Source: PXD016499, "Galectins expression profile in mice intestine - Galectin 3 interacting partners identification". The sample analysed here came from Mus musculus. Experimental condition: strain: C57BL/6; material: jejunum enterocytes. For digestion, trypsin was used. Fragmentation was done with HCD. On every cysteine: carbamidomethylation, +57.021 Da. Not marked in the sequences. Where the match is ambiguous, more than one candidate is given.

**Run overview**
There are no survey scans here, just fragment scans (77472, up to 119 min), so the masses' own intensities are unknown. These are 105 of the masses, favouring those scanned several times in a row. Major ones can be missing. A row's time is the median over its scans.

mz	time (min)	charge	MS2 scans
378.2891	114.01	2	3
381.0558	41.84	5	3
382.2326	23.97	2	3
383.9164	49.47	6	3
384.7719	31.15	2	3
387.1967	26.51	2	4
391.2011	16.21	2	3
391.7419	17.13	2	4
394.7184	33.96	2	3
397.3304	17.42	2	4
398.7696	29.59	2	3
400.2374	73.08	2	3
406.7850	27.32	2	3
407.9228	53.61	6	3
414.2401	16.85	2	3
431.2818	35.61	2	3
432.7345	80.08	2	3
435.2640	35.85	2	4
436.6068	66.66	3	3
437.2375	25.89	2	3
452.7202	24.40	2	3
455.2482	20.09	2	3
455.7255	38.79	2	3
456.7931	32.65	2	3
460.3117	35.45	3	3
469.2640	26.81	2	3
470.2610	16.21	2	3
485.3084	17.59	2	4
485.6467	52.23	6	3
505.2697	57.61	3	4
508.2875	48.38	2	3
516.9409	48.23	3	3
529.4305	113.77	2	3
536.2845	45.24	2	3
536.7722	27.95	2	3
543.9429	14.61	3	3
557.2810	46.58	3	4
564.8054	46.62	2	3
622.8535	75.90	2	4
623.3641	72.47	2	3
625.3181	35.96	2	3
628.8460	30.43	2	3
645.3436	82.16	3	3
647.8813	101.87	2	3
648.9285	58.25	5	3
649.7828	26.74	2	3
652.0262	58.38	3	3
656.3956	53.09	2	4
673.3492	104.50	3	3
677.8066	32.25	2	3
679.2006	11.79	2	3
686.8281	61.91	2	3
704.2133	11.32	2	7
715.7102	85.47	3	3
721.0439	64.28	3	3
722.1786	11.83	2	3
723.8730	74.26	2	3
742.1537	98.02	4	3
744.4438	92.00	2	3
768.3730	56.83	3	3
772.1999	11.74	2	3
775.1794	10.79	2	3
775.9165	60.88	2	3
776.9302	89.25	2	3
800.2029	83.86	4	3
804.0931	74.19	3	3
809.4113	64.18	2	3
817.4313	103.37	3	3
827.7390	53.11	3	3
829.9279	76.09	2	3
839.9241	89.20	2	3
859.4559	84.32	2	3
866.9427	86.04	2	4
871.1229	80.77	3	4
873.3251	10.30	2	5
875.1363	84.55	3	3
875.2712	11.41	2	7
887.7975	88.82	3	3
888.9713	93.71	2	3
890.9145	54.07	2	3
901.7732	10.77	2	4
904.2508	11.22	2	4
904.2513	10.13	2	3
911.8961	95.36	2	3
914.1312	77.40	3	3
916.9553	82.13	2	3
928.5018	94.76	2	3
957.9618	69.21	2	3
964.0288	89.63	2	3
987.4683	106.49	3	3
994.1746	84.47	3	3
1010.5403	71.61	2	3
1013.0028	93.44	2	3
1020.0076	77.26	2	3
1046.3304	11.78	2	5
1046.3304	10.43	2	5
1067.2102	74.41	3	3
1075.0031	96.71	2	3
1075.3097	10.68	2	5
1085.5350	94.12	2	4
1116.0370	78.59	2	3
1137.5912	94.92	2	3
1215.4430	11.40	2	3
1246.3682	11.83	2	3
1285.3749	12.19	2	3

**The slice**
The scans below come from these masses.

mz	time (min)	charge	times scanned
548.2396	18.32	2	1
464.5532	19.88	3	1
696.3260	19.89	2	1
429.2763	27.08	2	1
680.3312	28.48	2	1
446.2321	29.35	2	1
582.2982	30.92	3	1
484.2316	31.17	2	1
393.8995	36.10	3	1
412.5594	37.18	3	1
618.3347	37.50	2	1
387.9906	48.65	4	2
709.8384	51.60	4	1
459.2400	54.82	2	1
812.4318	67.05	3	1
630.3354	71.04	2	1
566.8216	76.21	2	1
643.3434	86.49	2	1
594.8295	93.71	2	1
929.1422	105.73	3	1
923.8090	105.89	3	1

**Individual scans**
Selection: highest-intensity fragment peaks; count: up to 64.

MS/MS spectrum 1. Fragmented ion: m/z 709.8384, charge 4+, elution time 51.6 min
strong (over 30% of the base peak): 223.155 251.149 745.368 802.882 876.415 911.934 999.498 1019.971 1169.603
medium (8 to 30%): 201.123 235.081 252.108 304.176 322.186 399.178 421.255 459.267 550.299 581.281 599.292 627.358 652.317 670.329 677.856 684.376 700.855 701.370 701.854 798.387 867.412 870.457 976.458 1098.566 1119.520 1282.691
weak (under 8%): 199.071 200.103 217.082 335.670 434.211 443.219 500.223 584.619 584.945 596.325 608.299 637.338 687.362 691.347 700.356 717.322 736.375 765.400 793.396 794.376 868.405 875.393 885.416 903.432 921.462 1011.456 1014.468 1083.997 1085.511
Potential peptides:
- NHFTVAQSEAFDSVYREQMHGVQR (prob. 99%)
Peak identities: {"876.415": "y14²⁺", "911.934": "y15²⁺", "1019.971": "y17²⁺", "802.882": "y13²⁺", "745.368": "y12²⁺", "670.329": "b6", "252.108": "b2", "701.854": "y11²⁺", "976.458": "y16²⁺", "599.292": "b5", "652.317": "y10²⁺", "581.281": "b5-H2O", "798.387": "b7", "1119.520": "y19²⁺", "399.178": "b3", "459.267": "y4", "235.081": "b2-NH3", "201.123": "int(TV)", "867.412": "b8-H2O", "868.405": "b8-NH3", "1085.511": "b10", "500.223": "b4", "736.375": "y12-H2O²⁺", "1083.997": "y18²⁺", "794.376": "y13-NH3²⁺", "1011.456": "y17-NH3²⁺", "885.416": "b8", "596.325": "y5", "1014.468": "b9", "434.211": "b8-H2O²⁺", "200.103": "int(AQ)", "903.432": "y15-NH3²⁺", "584.619": "y14³⁺", "608.299": "y15³⁺", "217.082": "int(SE)", "335.670": "b6²⁺", "443.219": "b8²⁺", "199.071": "int(SE-H2O)"}
Likely also present: HLAVEWGPQNIR (2+), giving b2 251.149, b3 322.186, b4 421.255, b5 550.299, y5 627.358, y6 684.376, b7 793.396, y7 870.457, y8 999.498, y9 1098.566, y10 1169.603, y11 1282.691

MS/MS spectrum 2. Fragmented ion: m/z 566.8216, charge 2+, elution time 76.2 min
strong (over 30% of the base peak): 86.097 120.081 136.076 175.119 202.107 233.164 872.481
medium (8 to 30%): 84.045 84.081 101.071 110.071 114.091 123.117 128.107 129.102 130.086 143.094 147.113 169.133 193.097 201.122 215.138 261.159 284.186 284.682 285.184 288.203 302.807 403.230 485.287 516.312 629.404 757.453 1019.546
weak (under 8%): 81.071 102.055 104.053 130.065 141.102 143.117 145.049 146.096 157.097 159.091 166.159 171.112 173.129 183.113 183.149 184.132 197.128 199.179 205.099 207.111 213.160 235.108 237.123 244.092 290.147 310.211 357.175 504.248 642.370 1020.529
Potential peptides:
- IFDQLLLDR (prob. 99%)
Peak identities: {"86.097": "immonium L/I", "120.081": "immonium F", "233.164": "a2", "175.119": "y1", "872.481": "y7", "516.312": "y4", "261.159": "b2", "629.404": "y5", "1019.546": "y8", "403.230": "y3", "757.453": "y6", "101.071": "immonium Q", "84.045": "immonium Q-NH3", "357.175": "int(DQL)", "244.092": "int(DQ)", "290.147": "y2", "504.248": "b4"}

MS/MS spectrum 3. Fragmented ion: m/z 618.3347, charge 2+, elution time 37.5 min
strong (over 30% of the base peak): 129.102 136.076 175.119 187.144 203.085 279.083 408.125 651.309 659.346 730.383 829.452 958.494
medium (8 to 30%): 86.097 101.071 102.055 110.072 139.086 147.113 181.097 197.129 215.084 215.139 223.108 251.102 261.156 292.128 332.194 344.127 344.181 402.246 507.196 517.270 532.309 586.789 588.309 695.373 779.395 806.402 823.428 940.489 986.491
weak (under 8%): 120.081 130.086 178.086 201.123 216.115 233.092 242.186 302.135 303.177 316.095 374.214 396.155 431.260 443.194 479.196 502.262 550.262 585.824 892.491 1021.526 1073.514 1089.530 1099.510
Potential peptides:
- TLELKPTYDR (prob. 99%)
Peak identities: {"136.076": "immonium Y", "651.309": "y5", "187.144": "a2", "175.119": "y1", "215.139": "b2", "344.181": "b3", "86.097": "immonium L/I", "102.055": "immonium E", "197.129": "b2-H2O", "1021.526": "y8", "892.491": "y7", "502.262": "y8-H2O²⁺"}
Likely also present: M(+15.99)MEVAAADVQR (2+), giving b2 279.083, y2 303.177, y3 402.246, b3 408.125, b4 507.196, y4 517.270, y5 588.309, y6 659.346, y7 730.383, y8 829.452, y9 958.494, y10 1089.530

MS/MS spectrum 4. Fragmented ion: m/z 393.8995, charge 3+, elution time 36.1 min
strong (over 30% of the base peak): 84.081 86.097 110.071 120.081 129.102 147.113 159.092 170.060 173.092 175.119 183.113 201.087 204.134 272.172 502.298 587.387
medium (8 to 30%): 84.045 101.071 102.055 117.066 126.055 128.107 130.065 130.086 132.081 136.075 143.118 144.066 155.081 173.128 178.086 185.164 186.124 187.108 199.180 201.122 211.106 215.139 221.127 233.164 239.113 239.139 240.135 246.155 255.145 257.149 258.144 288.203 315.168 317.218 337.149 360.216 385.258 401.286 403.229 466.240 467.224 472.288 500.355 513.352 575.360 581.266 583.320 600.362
Potential peptides:
- THLDISKLPR (prob. 99%)
Peak identities: {"86.097": "immonium L/I", "175.119": "y1", "110.071": "immonium H", "272.172": "y2", "84.081": "immonium K-NH3", "385.258": "y3", "239.113": "b2", "467.224": "b4", "360.216": "y9³⁺", "255.145": "y2-NH3", "513.352": "y4"}

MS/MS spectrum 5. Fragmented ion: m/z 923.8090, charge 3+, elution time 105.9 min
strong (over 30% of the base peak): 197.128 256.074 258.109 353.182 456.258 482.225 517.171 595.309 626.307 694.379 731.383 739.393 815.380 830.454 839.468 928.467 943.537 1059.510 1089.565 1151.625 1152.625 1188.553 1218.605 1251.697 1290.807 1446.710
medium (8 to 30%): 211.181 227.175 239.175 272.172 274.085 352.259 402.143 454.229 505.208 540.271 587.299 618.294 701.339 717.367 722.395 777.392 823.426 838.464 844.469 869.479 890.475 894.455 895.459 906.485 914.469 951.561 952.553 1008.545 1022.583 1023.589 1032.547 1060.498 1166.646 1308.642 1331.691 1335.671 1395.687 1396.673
Potential peptides:
- VPFMELIIPGITNGVEMLNNMPSPR (prob. 99%)
Peak identities: {"1188.553": "y10", "830.454": "b7", "456.258": "y4", "943.537": "b8", "815.380": "y7", "731.383": "int(PFMELI)", "928.467": "y8", "1059.510": "y9", "197.128": "b2", "717.367": "b6", "587.299": "y5", "618.294": "int(PFMEL)", "1022.583": "b9-H2O", "701.339": "y6", "1335.671": "y24²⁺", "272.172": "y2"}

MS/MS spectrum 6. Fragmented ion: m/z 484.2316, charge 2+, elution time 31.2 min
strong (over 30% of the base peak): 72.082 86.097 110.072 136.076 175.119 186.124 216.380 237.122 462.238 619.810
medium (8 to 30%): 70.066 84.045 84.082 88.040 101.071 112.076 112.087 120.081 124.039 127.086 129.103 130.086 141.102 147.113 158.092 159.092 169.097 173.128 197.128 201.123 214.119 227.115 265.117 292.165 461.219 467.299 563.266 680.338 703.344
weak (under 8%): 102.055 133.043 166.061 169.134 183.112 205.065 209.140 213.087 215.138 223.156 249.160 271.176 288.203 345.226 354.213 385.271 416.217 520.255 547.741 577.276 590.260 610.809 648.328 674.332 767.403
Potential peptides:
- TYLEGPCK (prob. 98%)
Peak identities: {"86.097": "immonium L/I", "237.122": "a2", "136.076": "immonium Y", "84.082": "immonium K-NH3", "129.103": "y1-H2O", "70.066": "immonium P", "147.113": "y1", "265.117": "b2", "461.219": "y4", "84.045": "immonium E-H2O", "130.086": "y1-NH3", "703.344": "y6", "102.055": "immonium E", "133.043": "immonium C(cam)", "590.260": "y5"}

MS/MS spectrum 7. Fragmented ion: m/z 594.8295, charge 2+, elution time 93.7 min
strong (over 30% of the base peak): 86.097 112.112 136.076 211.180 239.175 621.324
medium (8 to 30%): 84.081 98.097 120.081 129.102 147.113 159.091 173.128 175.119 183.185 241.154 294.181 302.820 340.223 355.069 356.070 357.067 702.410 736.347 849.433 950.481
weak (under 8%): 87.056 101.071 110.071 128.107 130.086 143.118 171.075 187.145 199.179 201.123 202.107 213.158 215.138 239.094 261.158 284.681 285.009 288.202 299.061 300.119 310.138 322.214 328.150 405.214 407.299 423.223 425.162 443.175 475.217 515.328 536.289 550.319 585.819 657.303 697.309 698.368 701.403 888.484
Potential peptides:
- (+26.02)-VLTIDPTEFK (prob. 85%)
Peak identities: {"211.180": "a2", "621.324": "y5", "86.097": "immonium L/I", "239.175": "b2", "950.481": "y8", "120.081": "immonium F", "294.181": "y2", "129.102": "y1-H2O", "736.347": "y6", "849.433": "y7", "340.223": "b3", "98.097": "a1", "147.113": "y1", "84.081": "immonium K-NH3", "187.145": "int(LT-CO)", "322.214": "b3-H2O", "130.086": "y1-NH3", "310.138": "int(PTE-H2O)", "328.150": "int(PTE)", "475.217": "int(PTEF)", "585.819": "precursor-H2O²⁺", "550.319": "b5-H2O", "215.138": "int(LT)", "423.223": "y3", "443.175": "int(DPTE)", "405.214": "y3-H2O"}

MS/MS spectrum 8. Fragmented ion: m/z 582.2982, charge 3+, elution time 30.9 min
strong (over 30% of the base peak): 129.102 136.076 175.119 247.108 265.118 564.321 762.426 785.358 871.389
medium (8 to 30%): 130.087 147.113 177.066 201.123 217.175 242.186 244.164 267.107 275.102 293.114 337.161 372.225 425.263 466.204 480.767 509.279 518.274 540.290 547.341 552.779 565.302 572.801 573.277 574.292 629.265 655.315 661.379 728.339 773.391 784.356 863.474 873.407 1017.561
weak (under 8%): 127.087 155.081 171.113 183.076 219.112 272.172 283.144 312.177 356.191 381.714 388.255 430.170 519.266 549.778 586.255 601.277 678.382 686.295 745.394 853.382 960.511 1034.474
Potential peptides:
- AQHEYVGPTTNFRPK (prob. 99%)
Peak identities: {"129.102": "y1-H2O", "136.076": "immonium Y", "785.358": "b7", "762.426": "y6", "661.379": "y5", "147.113": "y1", "863.474": "y7", "629.265": "b5", "466.204": "b4", "728.339": "b6", "547.341": "y4", "509.279": "y9²⁺", "244.164": "y2", "480.767": "y8²⁺", "1017.561": "y9", "130.087": "y1-NH3", "773.391": "y13²⁺", "337.161": "b3", "183.076": "b2-NH3", "745.394": "y6-NH3", "960.511": "y8", "430.170": "int(HEY)", "601.277": "a5", "381.714": "y6²⁺", "519.266": "int(TNFR)"}

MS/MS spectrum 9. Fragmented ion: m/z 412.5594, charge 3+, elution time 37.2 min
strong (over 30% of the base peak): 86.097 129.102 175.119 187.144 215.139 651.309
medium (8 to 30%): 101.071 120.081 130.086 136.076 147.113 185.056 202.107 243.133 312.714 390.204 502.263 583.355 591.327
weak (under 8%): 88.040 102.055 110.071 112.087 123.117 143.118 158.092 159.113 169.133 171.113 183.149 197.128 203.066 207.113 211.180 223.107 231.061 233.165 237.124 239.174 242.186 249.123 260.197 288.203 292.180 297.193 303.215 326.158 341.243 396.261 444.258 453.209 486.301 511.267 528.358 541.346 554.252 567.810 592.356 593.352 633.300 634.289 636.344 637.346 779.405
Same neutral mass as scan 3, at another charge and at about the same time. Shared peaks include that scan's b2, y1 and y5.
Potential peptides:
- TLELKPTYDR (prob. 99%)
Peak identities: {"187.144": "a2", "651.309": "y5", "175.119": "y1", "215.139": "b2", "86.097": "immonium L/I", "136.076": "immonium Y", "502.263": "y8-H2O²⁺", "243.133": "int(LE)", "390.204": "y6²⁺", "242.186": "int(LK)", "326.158": "y5²⁺", "554.252": "y4", "779.405": "y6", "197.128": "b2-H2O", "88.040": "immonium D", "453.209": "y3", "567.810": "y9²⁺", "633.300": "y5-H2O", "102.055": "immonium E", "511.267": "y8²⁺", "158.092": "y1-NH3", "112.087": "immonium R-NH3"}

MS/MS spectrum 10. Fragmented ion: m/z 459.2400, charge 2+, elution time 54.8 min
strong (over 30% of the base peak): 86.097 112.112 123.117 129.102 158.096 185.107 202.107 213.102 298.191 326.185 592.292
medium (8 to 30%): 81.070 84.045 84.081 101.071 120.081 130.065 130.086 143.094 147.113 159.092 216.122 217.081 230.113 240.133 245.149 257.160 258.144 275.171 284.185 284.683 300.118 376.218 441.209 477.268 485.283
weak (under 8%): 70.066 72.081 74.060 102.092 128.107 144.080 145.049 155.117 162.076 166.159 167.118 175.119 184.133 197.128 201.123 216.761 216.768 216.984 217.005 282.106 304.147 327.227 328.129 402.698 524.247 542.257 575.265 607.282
Potential peptides:
- (+26.02)-IWDTTQK (prob. 85%)
Peak identities: {"298.191": "a2", "129.102": "y1-H2O", "86.097": "immonium L/I", "326.185": "b2", "592.292": "y5", "112.112": "a1", "84.081": "immonium K-NH3", "147.113": "y1", "441.209": "b3", "130.086": "y1-NH3", "258.144": "y2-NH3", "101.071": "immonium Q", "84.045": "immonium Q-NH3", "275.171": "y2", "257.160": "y2-H2O", "477.268": "y4", "376.218": "y3", "159.092": "immonium W", "524.247": "b4-H2O", "542.257": "b4", "575.265": "y5-NH3", "74.060": "immonium T"}

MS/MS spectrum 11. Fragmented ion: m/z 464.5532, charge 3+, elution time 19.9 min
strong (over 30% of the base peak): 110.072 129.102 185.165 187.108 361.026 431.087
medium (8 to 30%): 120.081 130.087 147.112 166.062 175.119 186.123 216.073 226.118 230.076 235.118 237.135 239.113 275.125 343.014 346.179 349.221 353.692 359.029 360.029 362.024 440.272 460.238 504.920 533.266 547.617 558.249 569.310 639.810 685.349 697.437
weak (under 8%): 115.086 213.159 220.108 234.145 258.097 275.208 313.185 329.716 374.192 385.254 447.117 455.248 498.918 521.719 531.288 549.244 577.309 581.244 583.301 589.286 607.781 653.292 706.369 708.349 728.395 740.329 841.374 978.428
Potential peptides:
- IVHHTSFEM(+15.99)M(+15.99)K (prob. 90%)
Peak identities: {"129.102": "y1-H2O", "110.072": "immonium H", "185.165": "a2", "147.112": "y1", "130.087": "y1-NH3", "120.081": "immonium F", "841.374": "y7-CH4SO", "521.719": "y8²⁺", "653.292": "y5-CH4SO", "581.244": "y9-H2O²⁺", "213.159": "b2", "740.329": "y6-CH4SO"}

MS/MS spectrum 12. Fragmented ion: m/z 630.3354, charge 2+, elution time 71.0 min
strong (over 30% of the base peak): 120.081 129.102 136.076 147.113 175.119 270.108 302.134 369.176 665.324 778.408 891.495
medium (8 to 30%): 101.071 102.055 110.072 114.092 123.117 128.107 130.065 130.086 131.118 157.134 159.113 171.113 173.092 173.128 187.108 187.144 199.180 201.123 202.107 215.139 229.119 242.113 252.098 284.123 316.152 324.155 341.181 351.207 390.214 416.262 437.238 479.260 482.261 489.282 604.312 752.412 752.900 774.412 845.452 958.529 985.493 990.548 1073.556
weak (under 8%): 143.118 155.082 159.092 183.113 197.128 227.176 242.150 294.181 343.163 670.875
Potential peptides:
- VSDLAGLDVGWK (prob. 99%)
Peak identities: {"129.102": "y1-H2O", "302.134": "b3", "147.113": "y1", "774.412": "y7", "845.452": "y8", "187.108": "b2", "390.214": "y3", "489.282": "y4", "159.113": "a2", "130.086": "y1-NH3", "284.123": "b3-H2O", "604.312": "y5", "958.529": "y9", "316.152": "int(SDL)", "1073.556": "y10", "242.150": "int(LAG)", "159.092": "immonium W"}

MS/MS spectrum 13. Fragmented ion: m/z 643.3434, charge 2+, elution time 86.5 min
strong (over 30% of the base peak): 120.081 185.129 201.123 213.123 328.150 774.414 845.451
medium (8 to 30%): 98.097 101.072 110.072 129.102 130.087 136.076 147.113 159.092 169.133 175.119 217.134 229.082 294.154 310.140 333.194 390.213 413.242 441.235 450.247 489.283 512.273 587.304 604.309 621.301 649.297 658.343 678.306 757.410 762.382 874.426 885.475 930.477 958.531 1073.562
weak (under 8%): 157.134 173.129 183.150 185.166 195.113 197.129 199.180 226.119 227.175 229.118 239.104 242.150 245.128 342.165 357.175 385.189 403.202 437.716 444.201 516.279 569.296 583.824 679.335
Compared with scan 12, the neutral mass is about 26.02 Da heavier. Shared peaks include that scan's y1, y3, y4, y5, y7, y8, y9 and y10. Shifted by that mass: that scan's b2 to 213.123, b3 to 328.150.
Potential peptides:
- (+26.02)-VSDLAGLDVGWK (prob. 85%)
Peak identities: {"328.150": "b3", "185.129": "a2", "774.414": "y7", "845.451": "y8", "201.123": "int(DL-CO)", "213.123": "b2", "310.140": "b3-H2O", "489.283": "y4", "390.213": "y3", "129.102": "y1-H2O", "441.235": "b4", "413.242": "a4", "147.113": "y1", "98.097": "a1", "1073.562": "y10", "604.309": "y5", "958.531": "y9", "159.092": "immonium W", "333.194": "y2", "130.087": "y1-NH3", "512.273": "b5", "195.113": "b2-H2O", "242.150": "int(LAG)", "357.175": "int(DLAG)", "569.296": "b6", "229.118": "int(DL)"}

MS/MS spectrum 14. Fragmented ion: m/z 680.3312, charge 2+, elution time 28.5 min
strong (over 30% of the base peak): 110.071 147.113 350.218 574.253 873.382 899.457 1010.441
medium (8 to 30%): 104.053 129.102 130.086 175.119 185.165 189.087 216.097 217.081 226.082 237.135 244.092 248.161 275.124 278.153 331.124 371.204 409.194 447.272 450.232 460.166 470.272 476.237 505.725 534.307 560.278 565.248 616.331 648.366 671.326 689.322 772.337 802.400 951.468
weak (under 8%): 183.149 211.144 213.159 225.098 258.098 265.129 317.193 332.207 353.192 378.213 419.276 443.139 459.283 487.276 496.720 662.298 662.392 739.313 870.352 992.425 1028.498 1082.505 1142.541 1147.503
Against scan 11, this peptide measures about 31.99 Da lighter. The peaks in common include that scan's b2 and y1. Moved by the same mass, divided by the ion's charge: that scan's y8²⁺ to 505.725.
Potential peptides:
- IVHHTSFEMMK (prob. 99%)
Peak identities: {"574.253": "y9²⁺", "110.071": "immonium H", "350.218": "b3", "1010.441": "y8", "147.113": "y1", "873.382": "y7", "129.102": "y1-H2O", "278.153": "y2", "130.086": "y1-NH3", "104.053": "immonium M", "565.248": "y9-H2O²⁺", "189.087": "int(TS)", "505.725": "y8²⁺", "185.165": "a2", "951.468": "b8", "275.124": "int(HH)", "671.326": "precursor-H2O²⁺", "409.194": "y3", "476.237": "b8²⁺", "237.135": "int(VH)", "772.337": "y6", "496.720": "y8-H2O²⁺", "1147.503": "y9", "332.207": "b3-H2O", "213.159": "b2", "1082.505": "b9", "487.276": "b4", "459.283": "a4", "992.425": "y8-H2O"}
Likely also present: SENEPIENEAAR (2+), giving y1 175.119, b2 217.081, y3 317.193, b3 331.124, b4 460.166, y5 560.278, y6 689.322, y7 802.400, y8 899.457, y9 1028.498, y10 1142.541

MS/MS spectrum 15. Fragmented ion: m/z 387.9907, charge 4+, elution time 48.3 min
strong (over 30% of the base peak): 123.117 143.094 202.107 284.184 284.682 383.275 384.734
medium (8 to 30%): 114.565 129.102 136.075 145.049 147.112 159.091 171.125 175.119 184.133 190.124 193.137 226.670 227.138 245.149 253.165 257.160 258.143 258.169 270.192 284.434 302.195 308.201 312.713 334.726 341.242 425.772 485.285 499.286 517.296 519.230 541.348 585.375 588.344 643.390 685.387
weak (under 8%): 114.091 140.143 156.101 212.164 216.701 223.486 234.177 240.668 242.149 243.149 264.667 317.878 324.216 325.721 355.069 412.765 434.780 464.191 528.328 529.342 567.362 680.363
Potential peptides:
- IQVITAPPVIIEQK (prob. 60%)
Peak identities: {"517.296": "y4", "258.143": "y2-NH3", "147.112": "y1", "499.286": "y4-H2O", "129.102": "y1-H2O", "257.160": "y2-H2O", "242.149": "b2"}

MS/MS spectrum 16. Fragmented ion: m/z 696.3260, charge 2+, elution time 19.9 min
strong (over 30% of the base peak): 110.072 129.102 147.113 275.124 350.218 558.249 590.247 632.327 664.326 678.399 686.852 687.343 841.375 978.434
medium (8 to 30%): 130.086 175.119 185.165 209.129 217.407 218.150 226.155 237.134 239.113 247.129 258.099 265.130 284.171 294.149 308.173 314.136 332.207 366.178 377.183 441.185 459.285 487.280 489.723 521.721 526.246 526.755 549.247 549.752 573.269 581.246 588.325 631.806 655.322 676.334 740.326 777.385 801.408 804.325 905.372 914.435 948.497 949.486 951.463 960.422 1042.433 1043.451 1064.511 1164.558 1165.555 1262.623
Compared with scan 14, the neutral mass is about 31.99 Da heavier. Shared peaks include scan 14's b3, b4, b8 and y1. Moved by the same mass, divided by the ion's charge: that scan's y3 to 441.185, y6 to 804.325, y7 to 905.372, y8 to 1042.433, y8²⁺ to 521.721.
Potential peptides:
- IVHHTSFEM(+15.99)M(+15.99)K (prob. 99%)
Peak identities: {"350.218": "b3", "110.072": "immonium H", "558.249": "y9-CH4SO²⁺", "664.326": "precursor-CH4SO²⁺", "129.102": "y1-H2O", "590.247": "y9²⁺", "978.434": "y8-CH4SO", "841.375": "y7-CH4SO", "147.113": "y1", "905.372": "y7", "1042.433": "y8", "549.752": "b9²⁺", "185.165": "a2", "377.183": "y3-CH4SO", "487.280": "b4", "740.326": "y6-CH4SO", "332.207": "b3-H2O", "521.721": "y8²⁺", "459.285": "a4", "489.723": "y8-CH4SO²⁺", "130.086": "y1-NH3", "294.149": "y2", "804.325": "y6", "951.463": "b8", "588.325": "b5", "581.246": "y9-H2O²⁺", "441.185": "y3"}

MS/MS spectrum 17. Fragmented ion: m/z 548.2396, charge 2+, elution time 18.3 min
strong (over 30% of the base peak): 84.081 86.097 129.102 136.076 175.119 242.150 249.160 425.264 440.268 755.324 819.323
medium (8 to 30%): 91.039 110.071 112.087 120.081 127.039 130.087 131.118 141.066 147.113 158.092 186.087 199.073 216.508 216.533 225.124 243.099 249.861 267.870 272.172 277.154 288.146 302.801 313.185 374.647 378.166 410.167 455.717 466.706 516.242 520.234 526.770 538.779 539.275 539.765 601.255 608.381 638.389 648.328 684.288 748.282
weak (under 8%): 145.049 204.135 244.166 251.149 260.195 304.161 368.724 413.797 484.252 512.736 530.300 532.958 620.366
Potential peptides:
- YIAM(+15.99)CHER (prob. 99%)
Peak identities: {"249.160": "a2", "136.076": "immonium Y", "86.097": "immonium L/I", "755.324": "y6-CH4SO", "175.119": "y1", "819.323": "y6", "277.154": "b2", "110.071": "immonium H", "410.167": "y6²⁺", "378.166": "y6-CH4SO²⁺", "601.255": "y4", "466.706": "y7²⁺", "684.288": "y5-CH4SO", "112.087": "immonium R-NH3", "158.092": "y1-NH3", "516.242": "precursor-CH4SO²⁺", "748.282": "y5", "374.647": "y5²⁺", "304.161": "y2"}

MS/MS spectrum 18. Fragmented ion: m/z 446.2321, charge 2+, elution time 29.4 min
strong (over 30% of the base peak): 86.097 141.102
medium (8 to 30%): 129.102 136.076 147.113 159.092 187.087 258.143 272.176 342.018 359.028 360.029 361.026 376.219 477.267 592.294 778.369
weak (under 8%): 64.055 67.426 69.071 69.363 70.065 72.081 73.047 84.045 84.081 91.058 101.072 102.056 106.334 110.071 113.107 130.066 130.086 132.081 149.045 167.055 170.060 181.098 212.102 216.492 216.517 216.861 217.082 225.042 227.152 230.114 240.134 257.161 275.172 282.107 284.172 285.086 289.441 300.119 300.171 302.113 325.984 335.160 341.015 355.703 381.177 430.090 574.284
Relative to scan 10, the neutral mass is about 26.02 Da lighter. Shared peaks include scan 10's y1, y2, y3, y4 and y5. Shifted by that mass: that scan's b2 to 300.171.
Potential peptides:
- IWDTTQK (prob. 99%)
Peak identities: {"86.097": "immonium L/I", "592.294": "y5", "272.176": "a2", "159.092": "immonium W", "778.369": "y6", "477.267": "y4", "129.102": "y1-H2O", "147.113": "y1", "376.219": "y3", "258.143": "y2-NH3", "275.172": "y2", "230.114": "int(TQ)", "381.177": "y6-NH3²⁺", "300.171": "b2", "257.161": "y2-H2O", "217.082": "int(DT)", "130.086": "y1-NH3", "101.072": "immonium Q", "84.081": "immonium K-NH3", "302.113": "int(WD)", "574.284": "y5-H2O", "212.102": "int(TQ-H2O)", "84.045": "immonium Q-NH3"}

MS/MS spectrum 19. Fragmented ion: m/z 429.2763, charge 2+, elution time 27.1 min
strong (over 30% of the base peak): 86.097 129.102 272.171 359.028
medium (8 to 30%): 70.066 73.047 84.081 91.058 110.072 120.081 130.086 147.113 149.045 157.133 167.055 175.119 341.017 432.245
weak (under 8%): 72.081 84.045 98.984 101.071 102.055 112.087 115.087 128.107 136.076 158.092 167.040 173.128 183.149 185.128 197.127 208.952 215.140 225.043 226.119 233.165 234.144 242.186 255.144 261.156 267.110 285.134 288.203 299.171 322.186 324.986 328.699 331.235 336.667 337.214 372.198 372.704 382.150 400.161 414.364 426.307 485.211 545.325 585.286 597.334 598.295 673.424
Potential peptides:
- ALKIPTSK (prob. 98%)
Peak identities: {"86.097": "immonium L/I", "129.102": "y1-H2O", "157.133": "a2", "147.113": "y1", "84.081": "immonium K-NH3", "432.245": "y4", "130.086": "y1-NH3", "70.066": "immonium P", "337.214": "y6²⁺", "545.325": "y5", "185.128": "b2", "673.424": "y6", "426.307": "b4", "234.144": "y2", "328.699": "y6-NH3²⁺"}

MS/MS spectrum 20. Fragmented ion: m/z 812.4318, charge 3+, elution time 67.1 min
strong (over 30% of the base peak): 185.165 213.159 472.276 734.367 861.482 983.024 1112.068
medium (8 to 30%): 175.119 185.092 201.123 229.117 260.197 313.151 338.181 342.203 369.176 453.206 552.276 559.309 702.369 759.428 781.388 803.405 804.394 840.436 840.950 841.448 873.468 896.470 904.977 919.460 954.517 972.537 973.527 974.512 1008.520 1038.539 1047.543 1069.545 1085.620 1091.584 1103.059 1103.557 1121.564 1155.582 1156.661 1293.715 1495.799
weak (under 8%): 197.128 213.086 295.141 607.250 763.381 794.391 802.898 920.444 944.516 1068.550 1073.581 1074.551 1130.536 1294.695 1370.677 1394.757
Potential peptides:
- LVEEGVQNATTHAIVNSISPDLK (prob. 99%)
Peak identities: {"185.165": "a2", "213.159": "b2", "1112.068": "y21²⁺", "472.276": "y4", "983.024": "y19²⁺", "260.197": "y2", "559.309": "y5", "873.468": "y8", "972.537": "y9", "1103.557": "y21-NH3²⁺", "896.470": "y17-NH3²⁺", "1047.543": "y20²⁺", "904.977": "y17²⁺", "841.448": "y16²⁺ iso1", "1085.620": "y10", "1156.661": "y11", "840.950": "y16²⁺", "974.512": "y19-NH3²⁺", "201.123": "int(SI)", "342.203": "b3", "1103.059": "y21-H2O²⁺", "1293.715": "y12", "229.117": "int(VE)", "759.428": "y7", "1038.539": "y20-H2O²⁺", "185.092": "int(SP)", "954.517": "y18²⁺", "1495.799": "y14", "213.086": "int(PD)", "1394.757": "y13"}

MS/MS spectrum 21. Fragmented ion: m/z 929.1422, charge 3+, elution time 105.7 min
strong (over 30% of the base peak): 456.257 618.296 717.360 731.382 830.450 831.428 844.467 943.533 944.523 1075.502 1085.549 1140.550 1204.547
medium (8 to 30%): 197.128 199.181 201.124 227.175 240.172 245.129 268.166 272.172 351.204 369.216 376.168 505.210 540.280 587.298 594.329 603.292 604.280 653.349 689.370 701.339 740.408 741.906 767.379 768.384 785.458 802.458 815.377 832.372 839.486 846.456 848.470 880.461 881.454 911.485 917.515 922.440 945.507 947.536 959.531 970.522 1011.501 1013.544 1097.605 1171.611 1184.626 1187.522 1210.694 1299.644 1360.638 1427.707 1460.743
Relative to scan 5, the neutral mass is about 16.00 Da heavier. Recurring here: scan 5's b6, b7, b8, y2, y4, y5, y6 and y7. Moved by the same mass: that scan's y9 to 1075.502, y10 to 1204.547.
Potential peptides:
- VPFMELIIPGITNGVEM(+15.99)LNNMPSPR (prob. 99%)
Peak identities: {"456.257": "y4", "830.450": "b7", "943.533": "b8", "731.382": "int(PFMELI)", "1204.547": "y10", "717.360": "b6", "1140.550": "y10-CH4SO", "618.296": "int(PFMEL)", "1075.502": "y9", "272.172": "y2", "815.377": "y7", "505.210": "int(PFME)", "540.280": "int(PGITNG)", "1011.501": "y9-CH4SO", "587.298": "y5", "1097.605": "b10", "802.458": "a7", "604.280": "b5", "268.166": "int(IPG)", "701.339": "y6", "1210.694": "b11", "369.216": "int(PGIT)", "1360.638": "y12", "197.128": "b2", "689.370": "a6", "376.168": "int(PFM)", "1187.522": "y10-NH3"}

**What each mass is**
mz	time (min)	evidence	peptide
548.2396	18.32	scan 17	YIAM(+15.99)CHER
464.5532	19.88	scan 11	IVHHTSFEM(+15.99)M(+15.99)K
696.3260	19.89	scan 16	IVHHTSFEM(+15.99)M(+15.99)K
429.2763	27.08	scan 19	ALKIPTSK
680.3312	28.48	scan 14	IVHHTSFEMMK
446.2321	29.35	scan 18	IWDTTQK
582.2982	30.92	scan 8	AQHEYVGPTTNFRPK
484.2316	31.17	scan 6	TYLEGPCK
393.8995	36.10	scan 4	THLDISKLPR
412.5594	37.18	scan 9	TLELKPTYDR
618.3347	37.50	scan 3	TLELKPTYDR
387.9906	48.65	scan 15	IQVITAPPVIIEQK (uncertain)
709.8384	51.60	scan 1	NHFTVAQSEAFDSVYREQMHGVQR
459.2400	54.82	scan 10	(+26.02)-IWDTTQK
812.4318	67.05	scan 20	LVEEGVQNATTHAIVNSISPDLK
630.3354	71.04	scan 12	VSDLAGLDVGWK
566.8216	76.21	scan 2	IFDQLLLDR
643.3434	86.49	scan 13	(+26.02)-VSDLAGLDVGWK
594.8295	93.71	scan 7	(+26.02)-VLTIDPTEFK
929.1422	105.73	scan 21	VPFMELIIPGITNGVEM(+15.99)LNNMPSPR
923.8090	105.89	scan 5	VPFMELIIPGITNGVEMLNNMPSPR